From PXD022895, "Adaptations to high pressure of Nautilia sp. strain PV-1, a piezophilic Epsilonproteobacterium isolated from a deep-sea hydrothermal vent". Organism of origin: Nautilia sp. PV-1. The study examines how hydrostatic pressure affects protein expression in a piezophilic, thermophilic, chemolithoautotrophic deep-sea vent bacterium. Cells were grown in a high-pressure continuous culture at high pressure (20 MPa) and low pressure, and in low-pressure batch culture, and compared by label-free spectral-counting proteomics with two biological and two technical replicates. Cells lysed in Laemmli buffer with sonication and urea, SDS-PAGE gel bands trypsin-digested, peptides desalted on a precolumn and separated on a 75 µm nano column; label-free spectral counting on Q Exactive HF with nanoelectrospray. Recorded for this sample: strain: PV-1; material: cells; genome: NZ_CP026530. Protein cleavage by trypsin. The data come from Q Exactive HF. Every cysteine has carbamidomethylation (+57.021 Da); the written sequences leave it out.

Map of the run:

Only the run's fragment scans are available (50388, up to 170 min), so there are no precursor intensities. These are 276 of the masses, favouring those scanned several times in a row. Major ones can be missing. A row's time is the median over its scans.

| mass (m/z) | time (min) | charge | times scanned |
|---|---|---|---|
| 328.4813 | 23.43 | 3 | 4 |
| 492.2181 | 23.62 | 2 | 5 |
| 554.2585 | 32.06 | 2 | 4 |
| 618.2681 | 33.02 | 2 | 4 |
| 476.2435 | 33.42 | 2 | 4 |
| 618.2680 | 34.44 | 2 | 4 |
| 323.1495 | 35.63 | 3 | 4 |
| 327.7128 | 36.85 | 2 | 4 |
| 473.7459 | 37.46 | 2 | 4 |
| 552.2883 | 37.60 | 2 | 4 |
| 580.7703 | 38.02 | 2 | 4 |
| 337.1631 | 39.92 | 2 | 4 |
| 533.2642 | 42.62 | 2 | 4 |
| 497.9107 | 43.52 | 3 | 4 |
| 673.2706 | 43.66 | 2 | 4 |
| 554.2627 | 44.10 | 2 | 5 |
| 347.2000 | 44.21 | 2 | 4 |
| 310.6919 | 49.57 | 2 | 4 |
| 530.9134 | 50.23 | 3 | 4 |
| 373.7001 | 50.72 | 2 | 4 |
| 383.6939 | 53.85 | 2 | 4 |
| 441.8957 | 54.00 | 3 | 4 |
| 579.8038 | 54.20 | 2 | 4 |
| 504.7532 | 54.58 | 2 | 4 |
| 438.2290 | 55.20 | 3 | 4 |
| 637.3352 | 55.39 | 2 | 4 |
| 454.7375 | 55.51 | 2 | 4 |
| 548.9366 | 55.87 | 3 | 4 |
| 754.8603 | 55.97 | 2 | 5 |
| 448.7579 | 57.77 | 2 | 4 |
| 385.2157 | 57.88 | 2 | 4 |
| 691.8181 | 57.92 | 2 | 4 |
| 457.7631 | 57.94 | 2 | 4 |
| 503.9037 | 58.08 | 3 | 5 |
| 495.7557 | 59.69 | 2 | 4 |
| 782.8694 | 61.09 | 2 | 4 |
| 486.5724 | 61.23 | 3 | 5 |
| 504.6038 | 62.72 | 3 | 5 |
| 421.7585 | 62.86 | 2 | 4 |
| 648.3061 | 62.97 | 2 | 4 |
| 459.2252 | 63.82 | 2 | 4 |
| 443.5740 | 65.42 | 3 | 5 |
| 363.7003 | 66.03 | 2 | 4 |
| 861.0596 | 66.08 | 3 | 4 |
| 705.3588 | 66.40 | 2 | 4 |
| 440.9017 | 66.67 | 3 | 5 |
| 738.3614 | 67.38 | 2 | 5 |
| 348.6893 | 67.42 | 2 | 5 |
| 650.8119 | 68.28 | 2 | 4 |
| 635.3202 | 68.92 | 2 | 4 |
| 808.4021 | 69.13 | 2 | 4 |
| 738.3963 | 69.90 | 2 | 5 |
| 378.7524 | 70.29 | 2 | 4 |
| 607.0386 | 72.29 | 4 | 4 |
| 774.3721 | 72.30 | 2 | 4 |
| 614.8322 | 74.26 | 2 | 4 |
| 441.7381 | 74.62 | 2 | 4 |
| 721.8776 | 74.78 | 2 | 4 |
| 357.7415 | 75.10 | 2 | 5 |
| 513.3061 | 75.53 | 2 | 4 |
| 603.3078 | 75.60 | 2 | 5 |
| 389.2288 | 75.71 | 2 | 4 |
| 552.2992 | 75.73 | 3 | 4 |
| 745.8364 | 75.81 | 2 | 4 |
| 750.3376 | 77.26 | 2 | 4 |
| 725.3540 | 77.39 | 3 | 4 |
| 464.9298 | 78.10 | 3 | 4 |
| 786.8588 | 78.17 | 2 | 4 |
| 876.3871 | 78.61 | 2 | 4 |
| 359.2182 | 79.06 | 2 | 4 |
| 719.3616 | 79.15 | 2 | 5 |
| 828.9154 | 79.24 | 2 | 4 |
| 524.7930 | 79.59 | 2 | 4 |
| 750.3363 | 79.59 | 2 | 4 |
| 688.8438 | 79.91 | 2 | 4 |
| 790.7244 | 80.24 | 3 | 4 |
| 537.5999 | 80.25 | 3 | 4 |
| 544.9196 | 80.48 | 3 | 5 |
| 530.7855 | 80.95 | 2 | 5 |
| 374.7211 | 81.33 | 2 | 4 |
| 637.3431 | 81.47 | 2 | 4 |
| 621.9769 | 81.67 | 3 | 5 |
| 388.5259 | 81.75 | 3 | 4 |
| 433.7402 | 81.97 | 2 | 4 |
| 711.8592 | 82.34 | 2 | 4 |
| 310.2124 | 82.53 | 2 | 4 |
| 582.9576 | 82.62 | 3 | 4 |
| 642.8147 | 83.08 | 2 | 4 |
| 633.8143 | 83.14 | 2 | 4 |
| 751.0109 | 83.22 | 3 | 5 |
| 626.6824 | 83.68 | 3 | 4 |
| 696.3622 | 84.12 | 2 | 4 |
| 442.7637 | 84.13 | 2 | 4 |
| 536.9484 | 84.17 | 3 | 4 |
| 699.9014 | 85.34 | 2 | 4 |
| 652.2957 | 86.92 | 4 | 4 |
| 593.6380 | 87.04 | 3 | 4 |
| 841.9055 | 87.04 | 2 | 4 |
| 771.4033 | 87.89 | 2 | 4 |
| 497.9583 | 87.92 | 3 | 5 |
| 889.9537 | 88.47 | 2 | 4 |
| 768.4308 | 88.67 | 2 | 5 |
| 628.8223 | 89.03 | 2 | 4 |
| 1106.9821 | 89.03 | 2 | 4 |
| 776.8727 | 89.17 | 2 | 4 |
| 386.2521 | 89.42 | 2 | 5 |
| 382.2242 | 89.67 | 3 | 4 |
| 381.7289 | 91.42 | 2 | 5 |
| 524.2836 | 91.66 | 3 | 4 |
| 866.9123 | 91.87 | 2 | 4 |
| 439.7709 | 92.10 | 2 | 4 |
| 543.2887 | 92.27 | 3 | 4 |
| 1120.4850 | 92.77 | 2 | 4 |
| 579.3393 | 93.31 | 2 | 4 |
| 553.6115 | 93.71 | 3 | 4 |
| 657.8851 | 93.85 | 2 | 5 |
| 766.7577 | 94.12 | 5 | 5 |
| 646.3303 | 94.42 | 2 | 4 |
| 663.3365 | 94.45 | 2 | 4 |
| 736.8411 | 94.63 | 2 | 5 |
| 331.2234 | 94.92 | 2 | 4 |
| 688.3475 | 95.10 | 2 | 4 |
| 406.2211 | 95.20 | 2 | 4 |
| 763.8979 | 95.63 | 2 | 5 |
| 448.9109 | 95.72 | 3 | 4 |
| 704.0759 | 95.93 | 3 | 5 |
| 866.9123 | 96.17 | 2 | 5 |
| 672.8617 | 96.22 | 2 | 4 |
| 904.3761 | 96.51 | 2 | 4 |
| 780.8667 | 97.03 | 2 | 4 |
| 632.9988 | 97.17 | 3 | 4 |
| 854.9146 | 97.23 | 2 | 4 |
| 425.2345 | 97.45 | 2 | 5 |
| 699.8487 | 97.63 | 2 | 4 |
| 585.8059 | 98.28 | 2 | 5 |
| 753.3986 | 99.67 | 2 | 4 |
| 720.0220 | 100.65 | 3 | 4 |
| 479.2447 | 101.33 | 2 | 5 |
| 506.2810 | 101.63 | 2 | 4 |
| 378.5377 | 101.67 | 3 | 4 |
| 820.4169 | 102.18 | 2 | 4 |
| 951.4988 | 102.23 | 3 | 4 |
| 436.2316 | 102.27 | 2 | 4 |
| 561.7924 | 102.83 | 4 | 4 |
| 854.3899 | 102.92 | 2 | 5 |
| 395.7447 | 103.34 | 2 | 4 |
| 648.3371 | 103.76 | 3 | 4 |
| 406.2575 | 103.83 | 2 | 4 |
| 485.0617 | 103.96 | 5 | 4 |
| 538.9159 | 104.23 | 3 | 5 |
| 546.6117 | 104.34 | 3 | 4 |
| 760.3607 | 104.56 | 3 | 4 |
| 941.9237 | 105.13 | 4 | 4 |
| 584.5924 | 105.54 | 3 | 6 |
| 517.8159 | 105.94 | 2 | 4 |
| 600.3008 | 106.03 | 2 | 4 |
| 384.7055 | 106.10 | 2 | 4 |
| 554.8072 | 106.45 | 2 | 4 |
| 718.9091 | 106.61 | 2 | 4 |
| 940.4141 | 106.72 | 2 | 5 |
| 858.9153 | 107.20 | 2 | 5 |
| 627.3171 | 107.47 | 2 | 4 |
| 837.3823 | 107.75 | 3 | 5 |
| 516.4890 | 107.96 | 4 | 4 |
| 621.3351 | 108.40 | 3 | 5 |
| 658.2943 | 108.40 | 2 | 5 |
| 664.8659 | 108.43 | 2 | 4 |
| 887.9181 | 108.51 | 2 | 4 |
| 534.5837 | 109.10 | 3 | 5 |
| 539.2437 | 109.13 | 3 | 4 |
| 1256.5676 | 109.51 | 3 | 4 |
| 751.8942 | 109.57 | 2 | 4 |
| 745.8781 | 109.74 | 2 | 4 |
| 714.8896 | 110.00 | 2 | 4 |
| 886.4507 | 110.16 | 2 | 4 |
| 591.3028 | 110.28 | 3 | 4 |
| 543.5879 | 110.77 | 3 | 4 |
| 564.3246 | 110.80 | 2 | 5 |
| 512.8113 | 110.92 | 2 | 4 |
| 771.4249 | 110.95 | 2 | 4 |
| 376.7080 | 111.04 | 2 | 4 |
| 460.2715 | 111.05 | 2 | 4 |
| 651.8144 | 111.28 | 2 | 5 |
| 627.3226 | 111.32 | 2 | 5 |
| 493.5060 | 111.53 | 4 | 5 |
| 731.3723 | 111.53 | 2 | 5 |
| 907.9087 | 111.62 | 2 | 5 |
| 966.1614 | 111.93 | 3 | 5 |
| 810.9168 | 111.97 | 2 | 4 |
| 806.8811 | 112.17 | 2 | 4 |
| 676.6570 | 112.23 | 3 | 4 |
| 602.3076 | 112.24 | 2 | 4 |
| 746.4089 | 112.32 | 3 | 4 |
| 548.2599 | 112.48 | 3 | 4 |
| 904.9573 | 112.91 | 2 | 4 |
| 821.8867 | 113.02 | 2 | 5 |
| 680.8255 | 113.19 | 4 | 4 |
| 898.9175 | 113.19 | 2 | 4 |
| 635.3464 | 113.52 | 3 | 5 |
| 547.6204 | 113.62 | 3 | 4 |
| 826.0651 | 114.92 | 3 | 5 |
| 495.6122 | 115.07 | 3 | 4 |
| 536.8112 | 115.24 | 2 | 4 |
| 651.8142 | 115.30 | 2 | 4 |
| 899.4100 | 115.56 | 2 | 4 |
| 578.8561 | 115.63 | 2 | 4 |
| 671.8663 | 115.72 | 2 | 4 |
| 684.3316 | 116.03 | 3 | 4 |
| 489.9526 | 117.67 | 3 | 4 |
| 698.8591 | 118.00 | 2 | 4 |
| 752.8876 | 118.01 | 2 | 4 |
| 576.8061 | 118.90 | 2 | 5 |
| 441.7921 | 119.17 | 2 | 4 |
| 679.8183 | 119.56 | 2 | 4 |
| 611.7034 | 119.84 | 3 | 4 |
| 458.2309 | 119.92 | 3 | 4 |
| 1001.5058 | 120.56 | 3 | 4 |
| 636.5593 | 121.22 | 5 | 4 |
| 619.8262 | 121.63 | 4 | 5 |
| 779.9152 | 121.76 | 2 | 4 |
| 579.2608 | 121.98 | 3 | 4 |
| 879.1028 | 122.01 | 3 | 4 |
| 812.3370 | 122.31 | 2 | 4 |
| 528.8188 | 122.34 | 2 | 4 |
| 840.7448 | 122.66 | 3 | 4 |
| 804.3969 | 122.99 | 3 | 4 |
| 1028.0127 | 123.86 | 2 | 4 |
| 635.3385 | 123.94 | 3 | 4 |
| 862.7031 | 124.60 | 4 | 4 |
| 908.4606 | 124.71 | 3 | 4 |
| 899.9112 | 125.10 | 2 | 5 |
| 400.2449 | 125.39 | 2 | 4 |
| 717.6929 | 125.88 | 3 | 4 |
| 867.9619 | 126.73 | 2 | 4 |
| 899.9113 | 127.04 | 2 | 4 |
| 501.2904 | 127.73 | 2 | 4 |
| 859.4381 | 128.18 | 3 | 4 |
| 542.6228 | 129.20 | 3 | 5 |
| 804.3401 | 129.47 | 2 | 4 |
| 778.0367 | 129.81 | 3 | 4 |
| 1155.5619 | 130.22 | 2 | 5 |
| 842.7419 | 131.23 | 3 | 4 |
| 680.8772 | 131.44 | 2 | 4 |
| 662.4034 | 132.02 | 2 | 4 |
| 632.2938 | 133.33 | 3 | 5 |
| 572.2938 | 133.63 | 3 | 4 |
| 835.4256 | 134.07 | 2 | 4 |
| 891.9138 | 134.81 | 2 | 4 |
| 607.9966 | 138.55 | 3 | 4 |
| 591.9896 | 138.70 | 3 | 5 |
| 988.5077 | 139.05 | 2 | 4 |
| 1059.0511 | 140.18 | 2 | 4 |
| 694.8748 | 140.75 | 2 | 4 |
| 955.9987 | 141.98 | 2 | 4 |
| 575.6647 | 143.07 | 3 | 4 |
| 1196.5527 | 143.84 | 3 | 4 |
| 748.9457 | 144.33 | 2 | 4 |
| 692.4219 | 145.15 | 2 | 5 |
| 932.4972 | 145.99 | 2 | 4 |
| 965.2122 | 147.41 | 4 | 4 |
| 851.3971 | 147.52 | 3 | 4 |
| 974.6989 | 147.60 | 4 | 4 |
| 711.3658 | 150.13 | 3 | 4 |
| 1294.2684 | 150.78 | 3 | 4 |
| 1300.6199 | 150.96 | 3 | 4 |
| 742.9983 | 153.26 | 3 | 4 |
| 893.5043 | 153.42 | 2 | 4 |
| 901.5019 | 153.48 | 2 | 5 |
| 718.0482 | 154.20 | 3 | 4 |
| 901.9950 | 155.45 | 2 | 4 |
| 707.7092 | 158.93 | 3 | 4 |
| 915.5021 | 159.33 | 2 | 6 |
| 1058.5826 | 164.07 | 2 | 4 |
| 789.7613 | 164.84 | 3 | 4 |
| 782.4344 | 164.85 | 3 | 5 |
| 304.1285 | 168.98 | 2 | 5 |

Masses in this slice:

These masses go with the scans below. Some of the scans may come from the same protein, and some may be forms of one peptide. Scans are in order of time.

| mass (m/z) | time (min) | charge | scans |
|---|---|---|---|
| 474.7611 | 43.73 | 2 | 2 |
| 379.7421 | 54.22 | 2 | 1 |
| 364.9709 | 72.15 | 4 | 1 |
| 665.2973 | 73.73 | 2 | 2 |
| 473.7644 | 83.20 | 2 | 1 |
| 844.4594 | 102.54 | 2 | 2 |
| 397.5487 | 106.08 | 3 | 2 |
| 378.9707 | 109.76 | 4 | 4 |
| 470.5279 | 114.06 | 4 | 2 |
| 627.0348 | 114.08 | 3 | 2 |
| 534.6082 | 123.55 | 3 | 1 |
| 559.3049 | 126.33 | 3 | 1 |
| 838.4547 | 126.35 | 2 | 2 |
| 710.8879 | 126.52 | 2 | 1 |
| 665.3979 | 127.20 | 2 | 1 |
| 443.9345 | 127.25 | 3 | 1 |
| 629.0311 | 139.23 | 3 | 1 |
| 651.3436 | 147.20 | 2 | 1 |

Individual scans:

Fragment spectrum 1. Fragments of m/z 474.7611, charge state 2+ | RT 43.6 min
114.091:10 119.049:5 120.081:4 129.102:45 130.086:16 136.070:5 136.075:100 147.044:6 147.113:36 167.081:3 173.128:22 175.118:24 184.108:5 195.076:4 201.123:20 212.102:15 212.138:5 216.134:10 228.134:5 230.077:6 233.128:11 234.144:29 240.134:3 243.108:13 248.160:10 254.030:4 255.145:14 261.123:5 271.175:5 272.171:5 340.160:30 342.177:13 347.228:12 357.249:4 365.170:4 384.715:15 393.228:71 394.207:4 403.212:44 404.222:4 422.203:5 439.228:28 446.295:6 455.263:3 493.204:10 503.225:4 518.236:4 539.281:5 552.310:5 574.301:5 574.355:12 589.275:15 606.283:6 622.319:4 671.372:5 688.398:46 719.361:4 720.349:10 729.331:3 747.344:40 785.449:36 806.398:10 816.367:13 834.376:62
Fragment ions: 147.11 is y1 +K; 234.14 is y2 +S; 347.23 is y3 +I; 446.30 is y4 +V; 574.36 is y5 +Q; 688.40 is y6 +N; 785.45 is y7 +P; 393.23 is y7^2+; 261.12 is b2 +YP; 503.23 is b4 +NQ; 129.10 is y1-H2O; 130.09 is y1-NH3; 216.13 is y2-H2O; 671.37 is y6-NH3; 384.72 is y7-NH3^2+; 233.13 is a2; 184.11 is internal PN-CO; 212.10 is internal PN; 228.13 is internal QV; 243.11 is internal NQ; 340.16 is internal PNQ; 342.18 is internal NQV; 439.23 is internal PNQV; 455.26 is internal NQVI; 552.31 is internal PNQVI; 136.08 is immonium Y
Putative peptide: YPNQVISK - almost certain, 99%
Likely co-fragmented peptide: ISGTADMPR (2+), giving 175.12 is y1; 201.12 is b2; 272.17 is y2; 403.21 is y3; 518.24 is y4; 589.28 is y5; 747.34 is y7; 834.38 is y8

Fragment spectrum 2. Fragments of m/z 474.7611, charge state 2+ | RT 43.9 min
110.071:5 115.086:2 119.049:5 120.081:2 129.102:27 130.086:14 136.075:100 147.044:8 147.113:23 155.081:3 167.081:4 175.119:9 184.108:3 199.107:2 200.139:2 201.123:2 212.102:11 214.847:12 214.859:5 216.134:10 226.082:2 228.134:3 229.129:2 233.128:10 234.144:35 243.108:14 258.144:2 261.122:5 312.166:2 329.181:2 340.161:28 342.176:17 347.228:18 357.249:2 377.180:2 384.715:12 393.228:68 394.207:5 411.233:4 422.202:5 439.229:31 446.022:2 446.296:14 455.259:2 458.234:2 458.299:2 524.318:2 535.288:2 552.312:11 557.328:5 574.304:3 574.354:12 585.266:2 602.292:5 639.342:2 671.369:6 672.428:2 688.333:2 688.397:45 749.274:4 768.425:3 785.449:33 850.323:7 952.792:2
Same precursor as scan 1 and at about the same time. Recurring here: that scan's y1, y2, y3, y4, y5, y6, y7 and y7^2+.
Fragment ions: 147.11 is y1 +K; 234.14 is y2 +S; 347.23 is y3 +I; 446.30 is y4 +V; 574.35 is y5 +Q; 688.40 is y6 +N; 785.45 is y7 +P; 393.23 is y7^2+; 261.12 is b2 +YP; 602.29 is b5 +NQV; 129.10 is y1-H2O; 130.09 is y1-NH3; 216.13 is y2-H2O; 557.33 is y5-NH3; 671.37 is y6-NH3; 768.43 is y7-NH3; 384.72 is y7-NH3^2+; 585.27 is b5-NH3; 233.13 is a2; 184.11 is internal PN-CO; 200.14 is internal QV-CO; 201.12 is internal IS; 212.10 is internal PN; 228.13 is internal QV; 243.11 is internal NQ; 340.16 is internal PNQ; 342.18 is internal NQV; 439.23 is internal PNQV; 455.26 is internal NQVI; 552.31 is internal PNQVI; 639.34 is internal PNQVIS; 136.08 is immonium Y
Putative peptide: YPNQVISK - almost certain, 99%

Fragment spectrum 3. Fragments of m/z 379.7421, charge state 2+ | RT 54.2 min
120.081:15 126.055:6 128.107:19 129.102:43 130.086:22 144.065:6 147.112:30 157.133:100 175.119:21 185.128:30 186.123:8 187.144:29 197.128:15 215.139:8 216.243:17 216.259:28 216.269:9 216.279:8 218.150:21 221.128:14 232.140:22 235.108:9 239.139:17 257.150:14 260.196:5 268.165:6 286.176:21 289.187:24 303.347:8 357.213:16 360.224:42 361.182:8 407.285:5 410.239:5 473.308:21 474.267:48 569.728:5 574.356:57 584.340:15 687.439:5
Fragment ions: 147.11 is y1 +K; 218.15 is y2 +A; 289.19 is y3 +A; 360.22 is y4 +A; 473.31 is y5 +L; 574.36 is y6 +T; 687.44 is y7 +L; 185.13 is b2 +AL; 286.18 is b3 +T; 129.10 is y1-H2O; 130.09 is y1-NH3; 268.17 is b3-H2O; 157.13 is a2; 187.14 is internal LT-CO; 197.13 is internal LT-H2O; 215.14 is internal LT; 357.21 is internal TLAA
Putative peptide: ALTLAAAK - almost certain, 99%

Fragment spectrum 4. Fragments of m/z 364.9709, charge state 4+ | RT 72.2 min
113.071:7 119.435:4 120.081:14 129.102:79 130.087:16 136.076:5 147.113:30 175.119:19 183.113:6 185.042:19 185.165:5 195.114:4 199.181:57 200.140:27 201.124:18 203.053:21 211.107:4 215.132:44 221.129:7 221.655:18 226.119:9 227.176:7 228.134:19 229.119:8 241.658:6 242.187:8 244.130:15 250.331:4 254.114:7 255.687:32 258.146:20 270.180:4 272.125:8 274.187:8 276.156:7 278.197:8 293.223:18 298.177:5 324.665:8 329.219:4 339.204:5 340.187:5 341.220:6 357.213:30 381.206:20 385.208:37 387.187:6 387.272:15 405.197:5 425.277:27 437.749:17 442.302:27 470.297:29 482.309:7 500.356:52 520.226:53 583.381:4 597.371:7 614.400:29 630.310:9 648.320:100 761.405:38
Fragment ions: 147.11 is y1 +K; 276.16 is y2 +E; 405.20 is y3 +E; 520.23 is y4 +D; 648.32 is y5 +K; 324.67 is y5^2+; 761.41 is y6 +I; 381.21 is y6^2+; 437.75 is y7^2+ +I; 242.19 is b2 +IK; 357.21 is b3 +D; 470.30 is b4 +L; 583.38 is b5 +I; 129.10 is y1-H2O; 130.09 is y1-NH3; 258.15 is y2-H2O; 387.19 is y3-H2O; 630.31 is y5-H2O; 339.20 is b3-H2O; 340.19 is b3-NH3; 329.22 is a3; 442.30 is a4
Putative peptide: IKDLIIIKDEEK - almost certain, 99%

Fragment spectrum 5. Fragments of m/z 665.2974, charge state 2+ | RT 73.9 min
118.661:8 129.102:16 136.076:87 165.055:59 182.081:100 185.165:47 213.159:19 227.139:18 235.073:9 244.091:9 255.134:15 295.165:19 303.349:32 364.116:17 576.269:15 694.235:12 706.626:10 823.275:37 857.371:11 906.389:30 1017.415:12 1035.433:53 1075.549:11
Fragment ions: 182.08 is y1 +Y; 295.17 is y2 +L; 213.16 is b2 +IV; 576.27 is b5 +SM[Oxidation]E; 906.39 is b8 +SEN; 1035.43 is b9 +E; 1017.42 is b9-H2O; 185.17 is a2; 235.07 is internal SM[Oxidation]; 244.09 is internal EN; 364.12 is internal SM[Oxidation]E; 136.08 is immonium Y
Putative peptide: IVSM[Oxidation]ESENELY - highly likely, 90%

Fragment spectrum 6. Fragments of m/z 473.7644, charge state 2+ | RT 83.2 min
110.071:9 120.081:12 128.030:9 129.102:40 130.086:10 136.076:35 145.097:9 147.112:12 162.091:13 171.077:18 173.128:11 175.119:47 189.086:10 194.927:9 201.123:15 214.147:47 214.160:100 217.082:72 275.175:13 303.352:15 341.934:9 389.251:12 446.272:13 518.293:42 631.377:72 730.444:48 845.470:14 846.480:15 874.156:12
Fragment ions: 175.12 is y1 +R; 389.25 is y3 +TL; 518.29 is y4 +E; 631.38 is y5 +L; 730.44 is y6 +V; 845.47 is y7 +D; 217.08 is b2 +TD; 189.09 is a2; 846.48 is y7 iso1
Putative peptide: TDVLETLR - almost certain, 98%

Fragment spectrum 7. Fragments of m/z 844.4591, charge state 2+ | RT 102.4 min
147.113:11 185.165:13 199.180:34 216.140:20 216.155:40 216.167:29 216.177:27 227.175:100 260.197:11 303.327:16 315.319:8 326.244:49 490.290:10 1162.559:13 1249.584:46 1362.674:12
Fragment ions: none made
Putative peptide: none found

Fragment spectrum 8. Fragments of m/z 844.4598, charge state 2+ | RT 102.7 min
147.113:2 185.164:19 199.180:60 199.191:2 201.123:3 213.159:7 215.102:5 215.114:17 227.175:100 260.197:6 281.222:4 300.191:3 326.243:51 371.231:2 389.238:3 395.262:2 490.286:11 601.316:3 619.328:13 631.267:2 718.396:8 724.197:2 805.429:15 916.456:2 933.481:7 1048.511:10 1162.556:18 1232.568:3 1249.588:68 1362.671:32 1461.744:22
Fragment ions: none made
Putative peptide: unknown

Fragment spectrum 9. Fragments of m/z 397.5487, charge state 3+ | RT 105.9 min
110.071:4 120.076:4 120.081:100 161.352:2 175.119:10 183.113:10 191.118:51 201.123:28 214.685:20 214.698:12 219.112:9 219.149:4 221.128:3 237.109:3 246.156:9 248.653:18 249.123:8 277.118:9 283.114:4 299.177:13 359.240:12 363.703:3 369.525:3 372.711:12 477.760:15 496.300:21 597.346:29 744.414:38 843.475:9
Fragment ions: 175.12 is y1 +R; 246.16 is y2 +A; 359.24 is y3 +L; 496.30 is y4 +H; 248.65 is y4^2+; 597.35 is y5 +T; 299.18 is y5^2+; 744.41 is y6 +F; 372.71 is y6^2+; 843.48 is y7 +V; 219.11 is b2 +AF; 363.70 is y6-H2O^2+; 477.76 is y8-H2O^2+; 191.12 is a2; 221.13 is internal FT-CO; 249.12 is internal FT; 277.12 is internal FE; 110.07 is immonium H; 120.08 is immonium F
Putative peptide: AFEVFTHLAR - almost certain, 99%

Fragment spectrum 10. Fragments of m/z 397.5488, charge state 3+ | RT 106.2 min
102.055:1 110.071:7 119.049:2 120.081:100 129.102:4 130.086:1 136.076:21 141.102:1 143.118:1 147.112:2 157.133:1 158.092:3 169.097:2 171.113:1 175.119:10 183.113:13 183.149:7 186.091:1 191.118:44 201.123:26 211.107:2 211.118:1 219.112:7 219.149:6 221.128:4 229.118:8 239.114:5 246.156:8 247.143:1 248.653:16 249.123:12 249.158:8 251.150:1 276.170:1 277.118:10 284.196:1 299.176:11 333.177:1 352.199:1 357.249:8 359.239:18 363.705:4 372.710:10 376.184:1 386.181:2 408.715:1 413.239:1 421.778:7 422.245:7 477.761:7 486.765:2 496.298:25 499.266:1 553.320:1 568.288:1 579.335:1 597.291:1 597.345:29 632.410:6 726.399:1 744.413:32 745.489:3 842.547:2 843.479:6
The same precursor as scan 9 and at about the same time. Recurring here: that scan's y3, y4, y4^2+, y5, y5^2+, y6, y6^2+ and y7.
Fragment ions: 175.12 is y1 +R; 246.16 is y2 +A; 359.24 is y3 +L; 496.30 is y4 +H; 248.65 is y4^2+; 597.35 is y5 +T; 299.18 is y5^2+; 744.41 is y6 +F; 372.71 is y6^2+; 843.48 is y7 +V; 422.25 is y7^2+; 486.77 is y8^2+ +E; 219.11 is b2 +AF; 158.09 is y1-NH3; 579.34 is y5-H2O; 726.40 is y6-H2O; 363.71 is y6-H2O^2+; 413.24 is y7-H2O^2+; 477.76 is y8-H2O^2+; 191.12 is a2; 201.12 is internal EV-CO; 211.11 is internal EV-H2O; 211.12 is internal TH-CO; 219.15 is internal VF-CO; 221.13 is internal FT-CO; 229.12 is internal EV; 239.11 is internal TH; 247.14 is internal VF; 249.12 is internal FT; 251.15 is internal HL; 277.12 is internal FE; 352.20 is internal THL; 376.18 is internal FEV; 386.18 is internal FTH; 499.27 is internal FTHL; 102.06 is immonium E; 110.07 is immonium H; 120.08 is immonium F
Putative peptide: AFEVFTHLAR - almost certain, 99%

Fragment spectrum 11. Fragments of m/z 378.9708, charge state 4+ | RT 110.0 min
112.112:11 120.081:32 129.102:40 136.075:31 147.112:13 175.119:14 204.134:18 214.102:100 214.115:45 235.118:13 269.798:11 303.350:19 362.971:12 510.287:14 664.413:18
Fragment ions: none made
Putative peptide: no peptide assigned

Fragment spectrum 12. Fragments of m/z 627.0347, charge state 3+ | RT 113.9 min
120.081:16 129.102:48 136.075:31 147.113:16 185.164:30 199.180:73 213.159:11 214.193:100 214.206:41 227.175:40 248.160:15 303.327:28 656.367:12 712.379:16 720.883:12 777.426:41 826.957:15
Fragment ions: 147.11 is y1 +K; 248.16 is y2 +T; 656.37 is y11^2+; 720.88 is y12^2+ +E; 777.43 is y13^2+ +I; 826.96 is y14^2+ +V; 227.18 is b2 +LL; 129.10 is y1-H2O; 712.38 is y12-NH3^2+; 199.18 is a2; 185.16 is internal LV-CO; 213.16 is internal LV
Putative peptide: LLVIEKDETLNHLITK - highly likely, 90%

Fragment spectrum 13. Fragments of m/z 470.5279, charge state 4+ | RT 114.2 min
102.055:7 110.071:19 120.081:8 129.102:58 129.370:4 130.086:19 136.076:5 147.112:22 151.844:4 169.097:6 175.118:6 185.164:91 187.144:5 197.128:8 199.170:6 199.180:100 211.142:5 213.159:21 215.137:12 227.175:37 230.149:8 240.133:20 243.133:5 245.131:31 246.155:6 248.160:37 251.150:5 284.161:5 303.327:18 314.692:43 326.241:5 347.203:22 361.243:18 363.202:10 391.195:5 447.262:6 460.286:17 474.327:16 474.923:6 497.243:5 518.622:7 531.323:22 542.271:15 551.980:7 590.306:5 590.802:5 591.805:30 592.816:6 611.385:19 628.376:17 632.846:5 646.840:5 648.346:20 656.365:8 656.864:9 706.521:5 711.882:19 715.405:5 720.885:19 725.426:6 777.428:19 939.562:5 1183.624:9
The same neutral mass as scan 12, at another charge and at about the same time. Shared peaks include scan 12's b2, y1, y2, y11^2+, y12^2+ and y13^2+.
Fragment ions: 147.11 is y1 +K; 248.16 is y2 +T; 361.24 is y3 +I; 474.33 is y4 +L; 611.39 is y5 +H; 725.43 is y6 +N; 939.56 is y8 +TL; 1183.62 is y10 +DE; 656.37 is y11^2+ +K; 720.89 is y12^2+ +E; 777.43 is y13^2+ +I; 518.62 is y13^3+; 227.18 is b2 +LL; 326.24 is b3 +V; 129.10 is y1-H2O; 130.09 is y1-NH3; 230.15 is y2-H2O; 711.88 is y12-H2O^2+; 199.18 is a2; 102.06 is immonium E; 110.07 is immonium H; 656.86 is y11^2+ iso1
Putative peptide: LLVIEKDETLNHLITK - almost certain, 99%

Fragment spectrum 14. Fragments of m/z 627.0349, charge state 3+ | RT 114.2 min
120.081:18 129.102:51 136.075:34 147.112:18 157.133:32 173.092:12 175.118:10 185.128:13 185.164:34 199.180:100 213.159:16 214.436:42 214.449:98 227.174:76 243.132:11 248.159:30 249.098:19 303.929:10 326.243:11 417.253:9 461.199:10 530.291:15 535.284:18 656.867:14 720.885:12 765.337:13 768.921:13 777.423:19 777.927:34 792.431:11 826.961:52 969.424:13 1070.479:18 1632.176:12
Same neutral mass as scan 13, at another charge and at about the same time. Recurring here: scan 13's b2, b3, y1, y2, y12^2+ and y13^2+.
Fragment ions: 147.11 is y1 +K; 248.16 is y2 +T; 720.89 is y12^2+; 777.42 is y13^2+ +I; 826.96 is y14^2+ +V; 227.17 is b2 +LL; 326.24 is b3 +V; 129.10 is y1-H2O; 768.92 is y13-NH3^2+; 199.18 is a2; 777.93 is y13^2+ iso1
Putative peptide: LLVIEKDETLNHLITK - highly likely, 90%

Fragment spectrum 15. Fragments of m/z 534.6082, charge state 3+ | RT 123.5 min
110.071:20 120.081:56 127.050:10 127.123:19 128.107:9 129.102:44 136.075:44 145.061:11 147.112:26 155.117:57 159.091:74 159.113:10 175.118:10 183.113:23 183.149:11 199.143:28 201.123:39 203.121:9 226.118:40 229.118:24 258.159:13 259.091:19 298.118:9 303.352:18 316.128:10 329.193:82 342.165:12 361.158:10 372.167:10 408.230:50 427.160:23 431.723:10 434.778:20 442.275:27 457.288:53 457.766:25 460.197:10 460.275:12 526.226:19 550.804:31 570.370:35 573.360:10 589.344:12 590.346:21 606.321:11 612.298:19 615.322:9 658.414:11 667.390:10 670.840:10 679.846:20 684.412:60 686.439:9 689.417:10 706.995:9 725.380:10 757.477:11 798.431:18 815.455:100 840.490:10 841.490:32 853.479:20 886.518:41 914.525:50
Fragment ions: 175.12 is y1 +R; 329.19 is y3 +PG; 457.29 is y4 +K; 570.37 is y5 +I; 684.41 is y6 +N; 815.46 is y7 +M; 408.23 is y7^2+; 914.53 is y8 +V; 457.77 is y8^2+; 550.80 is y9^2+ +W; 615.32 is y10^2+ +E; 679.85 is y11^2+ +E; 145.06 is b2 +GS; 667.39 is y6-NH3; 798.43 is y7-NH3; 606.32 is y10-H2O^2+; 670.84 is y11-H2O^2+; 127.05 is b2-H2O; 226.12 is b3-H2O; 201.12 is internal VE-CO; 229.12 is internal VE; 259.09 is internal EE; 298.12 is internal EW-H2O; 316.13 is internal EW; 159.09 is immonium W
Putative peptide: GSVEEWVMNIKPGR - almost certain, 99%

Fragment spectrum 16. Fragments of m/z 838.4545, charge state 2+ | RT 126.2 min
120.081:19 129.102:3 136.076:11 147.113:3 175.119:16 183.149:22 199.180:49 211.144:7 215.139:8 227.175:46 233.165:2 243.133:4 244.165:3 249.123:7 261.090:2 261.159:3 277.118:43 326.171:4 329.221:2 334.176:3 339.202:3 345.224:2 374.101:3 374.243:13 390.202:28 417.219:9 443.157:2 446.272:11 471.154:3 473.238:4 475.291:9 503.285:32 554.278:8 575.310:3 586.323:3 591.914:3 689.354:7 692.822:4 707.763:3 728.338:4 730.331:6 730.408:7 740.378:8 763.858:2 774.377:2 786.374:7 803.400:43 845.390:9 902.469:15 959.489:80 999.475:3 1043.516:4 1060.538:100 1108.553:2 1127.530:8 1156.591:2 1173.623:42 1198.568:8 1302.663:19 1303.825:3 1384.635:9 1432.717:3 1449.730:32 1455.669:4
Fragment ions: 175.12 is y1 +R; 345.22 is y3 +AV; 446.27 is y4 +T; 575.31 is y5 +E; 689.35 is y6 +N; 803.40 is y7 +N; 902.47 is y8 +V; 959.49 is y9 +G; 1060.54 is y10 +T; 1173.62 is y11 +I; 1302.66 is y12 +E; 1449.73 is y13 +F; 227.18 is b2 +II; 374.24 is b3 +F; 503.29 is b4 +E; 786.37 is y7-NH3; 1043.52 is y10-NH3; 1156.59 is y11-NH3; 1432.72 is y13-NH3; 199.18 is a2; 475.29 is a4; 215.14 is internal IT; 233.17 is internal IF-CO; 243.13 is internal EI; 249.12 is internal FE-CO; 261.16 is internal IF; 277.12 is internal FE; 390.20 is internal IFE; 120.08 is immonium F
Putative peptide: IIFEITGVNNETAVR - almost certain, 99%

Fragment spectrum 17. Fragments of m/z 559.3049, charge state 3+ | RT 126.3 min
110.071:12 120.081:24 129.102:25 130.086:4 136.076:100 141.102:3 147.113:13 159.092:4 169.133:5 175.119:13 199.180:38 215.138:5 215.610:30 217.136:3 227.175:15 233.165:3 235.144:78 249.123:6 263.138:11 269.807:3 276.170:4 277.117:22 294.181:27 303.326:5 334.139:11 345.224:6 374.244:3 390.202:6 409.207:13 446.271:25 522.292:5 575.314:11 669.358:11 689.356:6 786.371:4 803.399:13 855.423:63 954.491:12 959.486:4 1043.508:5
Same neutral mass as scan 16, in a different charge state and at about the same time. Recurring here: that scan's b3, y1, y3, y4, y5, y6, y7 and y9.
Fragment ions: 175.12 is y1 +R; 345.22 is y3 +AV; 446.27 is y4 +T; 575.31 is y5 +E; 689.36 is y6 +N; 803.40 is y7 +N; 959.49 is y9 +GV; 227.18 is b2 +II; 374.24 is b3 +F; 786.37 is y7-NH3; 1043.51 is y10-NH3; 199.18 is a2; 390.20 is internal IFE; 120.08 is immonium F
Putative peptide: IIFEITGVNNETAVR - almost certain, 99%

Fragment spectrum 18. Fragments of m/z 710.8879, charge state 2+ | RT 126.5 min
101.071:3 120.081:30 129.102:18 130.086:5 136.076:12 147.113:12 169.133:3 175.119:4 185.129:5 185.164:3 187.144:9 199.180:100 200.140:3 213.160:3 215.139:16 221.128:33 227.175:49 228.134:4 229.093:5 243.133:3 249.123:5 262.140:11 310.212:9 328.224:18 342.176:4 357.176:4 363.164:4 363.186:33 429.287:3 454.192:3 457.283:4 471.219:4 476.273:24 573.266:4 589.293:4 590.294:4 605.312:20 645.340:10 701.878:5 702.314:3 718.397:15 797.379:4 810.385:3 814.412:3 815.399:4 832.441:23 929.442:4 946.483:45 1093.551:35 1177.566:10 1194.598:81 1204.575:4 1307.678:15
Fragment ions: 147.11 is y1 +K; 262.14 is y2 +D; 363.19 is y3 +T; 476.27 is y4 +I; 605.31 is y5 +E; 718.40 is y6 +L; 832.44 is y7 +N; 946.48 is y8 +N; 1093.55 is y9 +F; 1194.60 is y10 +T; 1307.68 is y11 +L; 227.18 is b2 +IL; 328.22 is b3 +T; 129.10 is y1-H2O; 130.09 is y1-NH3; 1177.57 is y10-NH3; 589.29 is y10-NH3^2+; 645.34 is y11-H2O^2+; 310.21 is b3-H2O; 457.28 is b4-H2O; 199.18 is a2; 701.88 is precursor-H2O^2+; 187.14 is internal LT-CO; 200.14 is internal NL-CO; 215.14 is internal LT; 221.13 is internal TF-CO; 228.13 is internal NL; 229.09 is internal NN; 243.13 is internal LE; 249.12 is internal TF; 342.18 is internal NNL; 357.18 is internal NLE; 363.16 is internal TFN; 471.22 is internal NNLE; 120.08 is immonium F
Putative peptide: ILTFNNLEITDK - almost certain, 99%

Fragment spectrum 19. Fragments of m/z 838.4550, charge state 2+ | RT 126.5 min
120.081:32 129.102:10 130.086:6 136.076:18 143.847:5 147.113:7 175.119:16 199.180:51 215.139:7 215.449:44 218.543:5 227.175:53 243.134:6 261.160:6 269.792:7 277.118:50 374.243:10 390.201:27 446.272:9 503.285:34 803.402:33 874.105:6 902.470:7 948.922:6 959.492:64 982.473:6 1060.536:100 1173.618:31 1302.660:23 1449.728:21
Same precursor as scan 16 and at about the same time. Recurring here: that scan's y4, y7, y8, y9, y10, y11, y12 and y13.
Fragment ions: 175.12 is y1 +R; 446.27 is y4 +TAV; 803.40 is y7 +NNE; 902.47 is y8 +V; 959.49 is y9 +G; 1060.54 is y10 +T; 1173.62 is y11 +I; 1302.66 is y12 +E; 1449.73 is y13 +F; 227.18 is b2 +II; 374.24 is b3 +F; 503.29 is b4 +E; 199.18 is a2; 215.14 is internal IT; 243.13 is internal EI; 261.16 is internal IF; 277.12 is internal FE; 390.20 is internal IFE; 120.08 is immonium F
Putative peptide: IIFEITGVNNETAVR - almost certain, 99%

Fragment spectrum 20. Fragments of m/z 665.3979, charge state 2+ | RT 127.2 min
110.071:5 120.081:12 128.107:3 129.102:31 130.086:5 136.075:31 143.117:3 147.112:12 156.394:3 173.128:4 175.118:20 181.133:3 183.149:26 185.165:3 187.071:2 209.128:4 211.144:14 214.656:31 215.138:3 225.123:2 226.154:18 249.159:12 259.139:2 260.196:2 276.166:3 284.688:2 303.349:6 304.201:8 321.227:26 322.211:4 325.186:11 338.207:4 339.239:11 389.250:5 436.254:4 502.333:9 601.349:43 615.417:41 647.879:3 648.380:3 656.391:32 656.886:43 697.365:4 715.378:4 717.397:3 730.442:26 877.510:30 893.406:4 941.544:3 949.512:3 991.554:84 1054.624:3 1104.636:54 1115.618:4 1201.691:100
Fragment ions: 175.12 is y1 +R; 276.17 is y2 +T; 389.25 is y3 +I; 502.33 is y4 +L; 615.42 is y5 +L; 730.44 is y6 +D; 877.51 is y7 +F; 991.55 is y8 +N; 1104.64 is y9 +L; 1201.69 is y10 +P; 601.35 is y10^2+; 226.15 is b2 +KP; 339.24 is b3 +L; 715.38 is b6 +NFD; 941.54 is b8 +LL; 1054.62 is b9 +I; 259.14 is y2-NH3; 209.13 is b2-NH3; 321.23 is b3-H2O; 322.21 is b3-NH3; 436.25 is b4-NH3; 697.37 is b6-H2O; 656.39 is precursor-H2O^2+; 656.89 is precursor-NH3^2+; 183.15 is internal PL-CO; 211.14 is internal PL; 215.14 is internal IT; 325.19 is internal PLN; 120.08 is immonium F
Putative peptide: KPLNFDLLITR - almost certain, 99%

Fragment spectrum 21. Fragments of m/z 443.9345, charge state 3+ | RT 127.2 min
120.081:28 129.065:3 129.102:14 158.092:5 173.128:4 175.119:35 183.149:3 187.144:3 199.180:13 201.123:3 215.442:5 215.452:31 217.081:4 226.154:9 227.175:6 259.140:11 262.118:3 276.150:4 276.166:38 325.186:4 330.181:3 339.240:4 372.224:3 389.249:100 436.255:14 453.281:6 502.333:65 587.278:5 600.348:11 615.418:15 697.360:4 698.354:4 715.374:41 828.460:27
Same neutral mass as scan 20, in a different charge state and at about the same time. The peaks in common include that scan's b2, b3, b6, y1, y2, y3, y4 and y5.
Fragment ions: 175.12 is y1 +R; 276.17 is y2 +T; 389.25 is y3 +I; 502.33 is y4 +L; 615.42 is y5 +L; 226.15 is b2 +KP; 339.24 is b3 +L; 453.28 is b4 +N; 600.35 is b5 +F; 715.37 is b6 +D; 828.46 is b7 +L; 158.09 is y1-NH3; 259.14 is y2-NH3; 372.22 is y3-NH3; 436.26 is b4-NH3; 697.36 is b6-H2O; 698.35 is b6-NH3; 199.18 is internal LL-CO; 227.18 is internal LL; 262.12 is internal NF; 325.19 is internal PLN; 587.28 is internal PLNFD; 120.08 is immonium F
Putative peptide: KPLNFDLLITR - almost certain, 99%

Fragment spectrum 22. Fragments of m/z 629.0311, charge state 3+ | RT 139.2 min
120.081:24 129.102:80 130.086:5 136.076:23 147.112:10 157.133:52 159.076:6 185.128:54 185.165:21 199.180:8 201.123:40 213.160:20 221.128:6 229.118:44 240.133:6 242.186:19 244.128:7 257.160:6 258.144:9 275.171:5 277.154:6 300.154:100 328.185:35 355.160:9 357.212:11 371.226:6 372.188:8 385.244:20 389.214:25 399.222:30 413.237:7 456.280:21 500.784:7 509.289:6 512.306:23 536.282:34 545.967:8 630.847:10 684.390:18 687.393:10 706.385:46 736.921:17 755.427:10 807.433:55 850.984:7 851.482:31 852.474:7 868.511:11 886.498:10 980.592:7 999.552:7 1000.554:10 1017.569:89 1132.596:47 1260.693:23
Fragment ions: 147.11 is y1 +K; 275.17 is y2 +Q; 389.21 is y3 +N; 536.28 is y4 +F; 706.39 is y6 +GL; 807.43 is y7 +T; 1017.57 is y9 +PL; 509.29 is y9^2+; 1132.60 is y10 +D; 1260.69 is y11 +K; 630.85 is y11^2+; 687.39 is y12^2+ +I; 736.92 is y13^2+ +V; 850.98 is y15^2+ +DI; 886.50 is y16^2+ +A; 185.13 is b2 +IA; 300.15 is b3 +D; 413.24 is b4 +I; 512.31 is b5 +V; 868.51 is b8 +IKD; 129.10 is y1-H2O; 130.09 is y1-NH3; 257.16 is y2-H2O; 258.14 is y2-NH3; 372.19 is y3-NH3; 999.55 is y9-H2O; 851.48 is b8-NH3; 157.13 is a2; 385.24 is a4; 159.08 is internal TG; 185.17 is internal IV-CO; 201.12 is internal DI-CO; 213.16 is internal IV; 229.12 is internal DI; 242.19 is internal IK; 244.13 is internal KD; 328.19 is internal DIV; 357.21 is internal IKD; 399.22 is internal ADIV; 456.28 is internal VIKD; 120.08 is immonium F
Putative peptide: IADIVIKDPLTGLFNQK - almost certain, 99%

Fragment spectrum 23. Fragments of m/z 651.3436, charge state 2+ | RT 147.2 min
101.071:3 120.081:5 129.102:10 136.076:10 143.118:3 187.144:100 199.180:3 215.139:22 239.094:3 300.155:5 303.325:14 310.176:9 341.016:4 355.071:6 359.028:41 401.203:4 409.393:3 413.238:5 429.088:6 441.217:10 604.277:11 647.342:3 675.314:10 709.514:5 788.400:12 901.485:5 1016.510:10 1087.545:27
Fragment ions: 310.18 is y2 +YK; 441.22 is y3 +M; 604.28 is y4 +Y; 675.31 is y5 +A; 788.40 is y6 +I; 901.49 is y7 +L; 1016.51 is y8 +D; 1087.55 is y9 +A; 215.14 is b2 +TL; 401.20 is b4 +AD; 129.10 is y1-H2O; 187.14 is a2; 300.16 is internal LAD; 413.24 is internal LADL; 136.08 is immonium Y
Putative peptide: TLADLIAYMYK - almost certain, 99%

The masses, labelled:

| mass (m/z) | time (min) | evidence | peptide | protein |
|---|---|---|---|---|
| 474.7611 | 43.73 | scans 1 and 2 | YPNQVISK | Two-component regulator (B9L7M0) |
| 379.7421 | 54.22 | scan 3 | ALTLAAAK | rplP |
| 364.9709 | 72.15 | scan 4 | IKDLIIIKDEEK | Two-component regulator (B9L7M0) |
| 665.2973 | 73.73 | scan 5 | IVSM[Oxidation]ESENELY | rplP |
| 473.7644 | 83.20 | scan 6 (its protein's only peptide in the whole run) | TDVLETLR | Efflux ABC transporter, permease protein (B9L9Q8) (rests on one peptide) |
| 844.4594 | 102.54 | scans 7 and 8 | unassigned | - |
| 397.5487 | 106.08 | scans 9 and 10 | AFEVFTHLAR | Two-component regulator (B9L7M0) |
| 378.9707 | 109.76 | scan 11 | unassigned | - |
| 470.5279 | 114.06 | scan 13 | LLVIEKDETLNHLITK | Two-component regulator (B9L7M0) |
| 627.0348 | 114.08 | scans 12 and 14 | LLVIEKDETLNHLITK | Two-component regulator (B9L7M0) |
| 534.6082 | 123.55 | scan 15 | GSVEEWVMNIKPGR | rplP |
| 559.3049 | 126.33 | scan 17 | IIFEITGVNNETAVR | rplP |
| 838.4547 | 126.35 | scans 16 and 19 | IIFEITGVNNETAVR | rplP |
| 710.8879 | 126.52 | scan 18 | ILTFNNLEITDK | CBS domain pair protein (B9L886) |
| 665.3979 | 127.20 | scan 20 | KPLNFDLLITR | Two-component regulator (B9L7M0) |
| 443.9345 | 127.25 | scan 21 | KPLNFDLLITR | Two-component regulator (B9L7M0) |
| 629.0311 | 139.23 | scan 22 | IADIVIKDPLTGLFNQK | CBS domain pair protein (B9L886) |
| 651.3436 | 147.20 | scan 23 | TLADLIAYMYK | CBS domain pair protein (B9L886) |

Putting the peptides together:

- Scans 1, 2, 4, 9, 10, 12, 13, 14, 20 and 21: 5 peptides of Two-component regulator (NAMH_0204, B9L7M0, Nautilia profundicola). These scans cover residues 3-18, 101-111, 126-137 and 151-168 of its 222 residues.
- Scans 3, 5, 15, 16, 17 and 19: 4 peptides of Large ribosomal subunit protein uL16 (rplP, B9L6M6, Nautilia profundicola). These scans cover residues 88-124 and 131-141 of its 141 residues.
- Scans 18, 22 and 23: 3 peptides of CBS domain pair protein (NAMH_0423, B9L886, Nautilia profundicola). These scans cover residues 22-32, 125-141 and 209-220 of its 270 residues.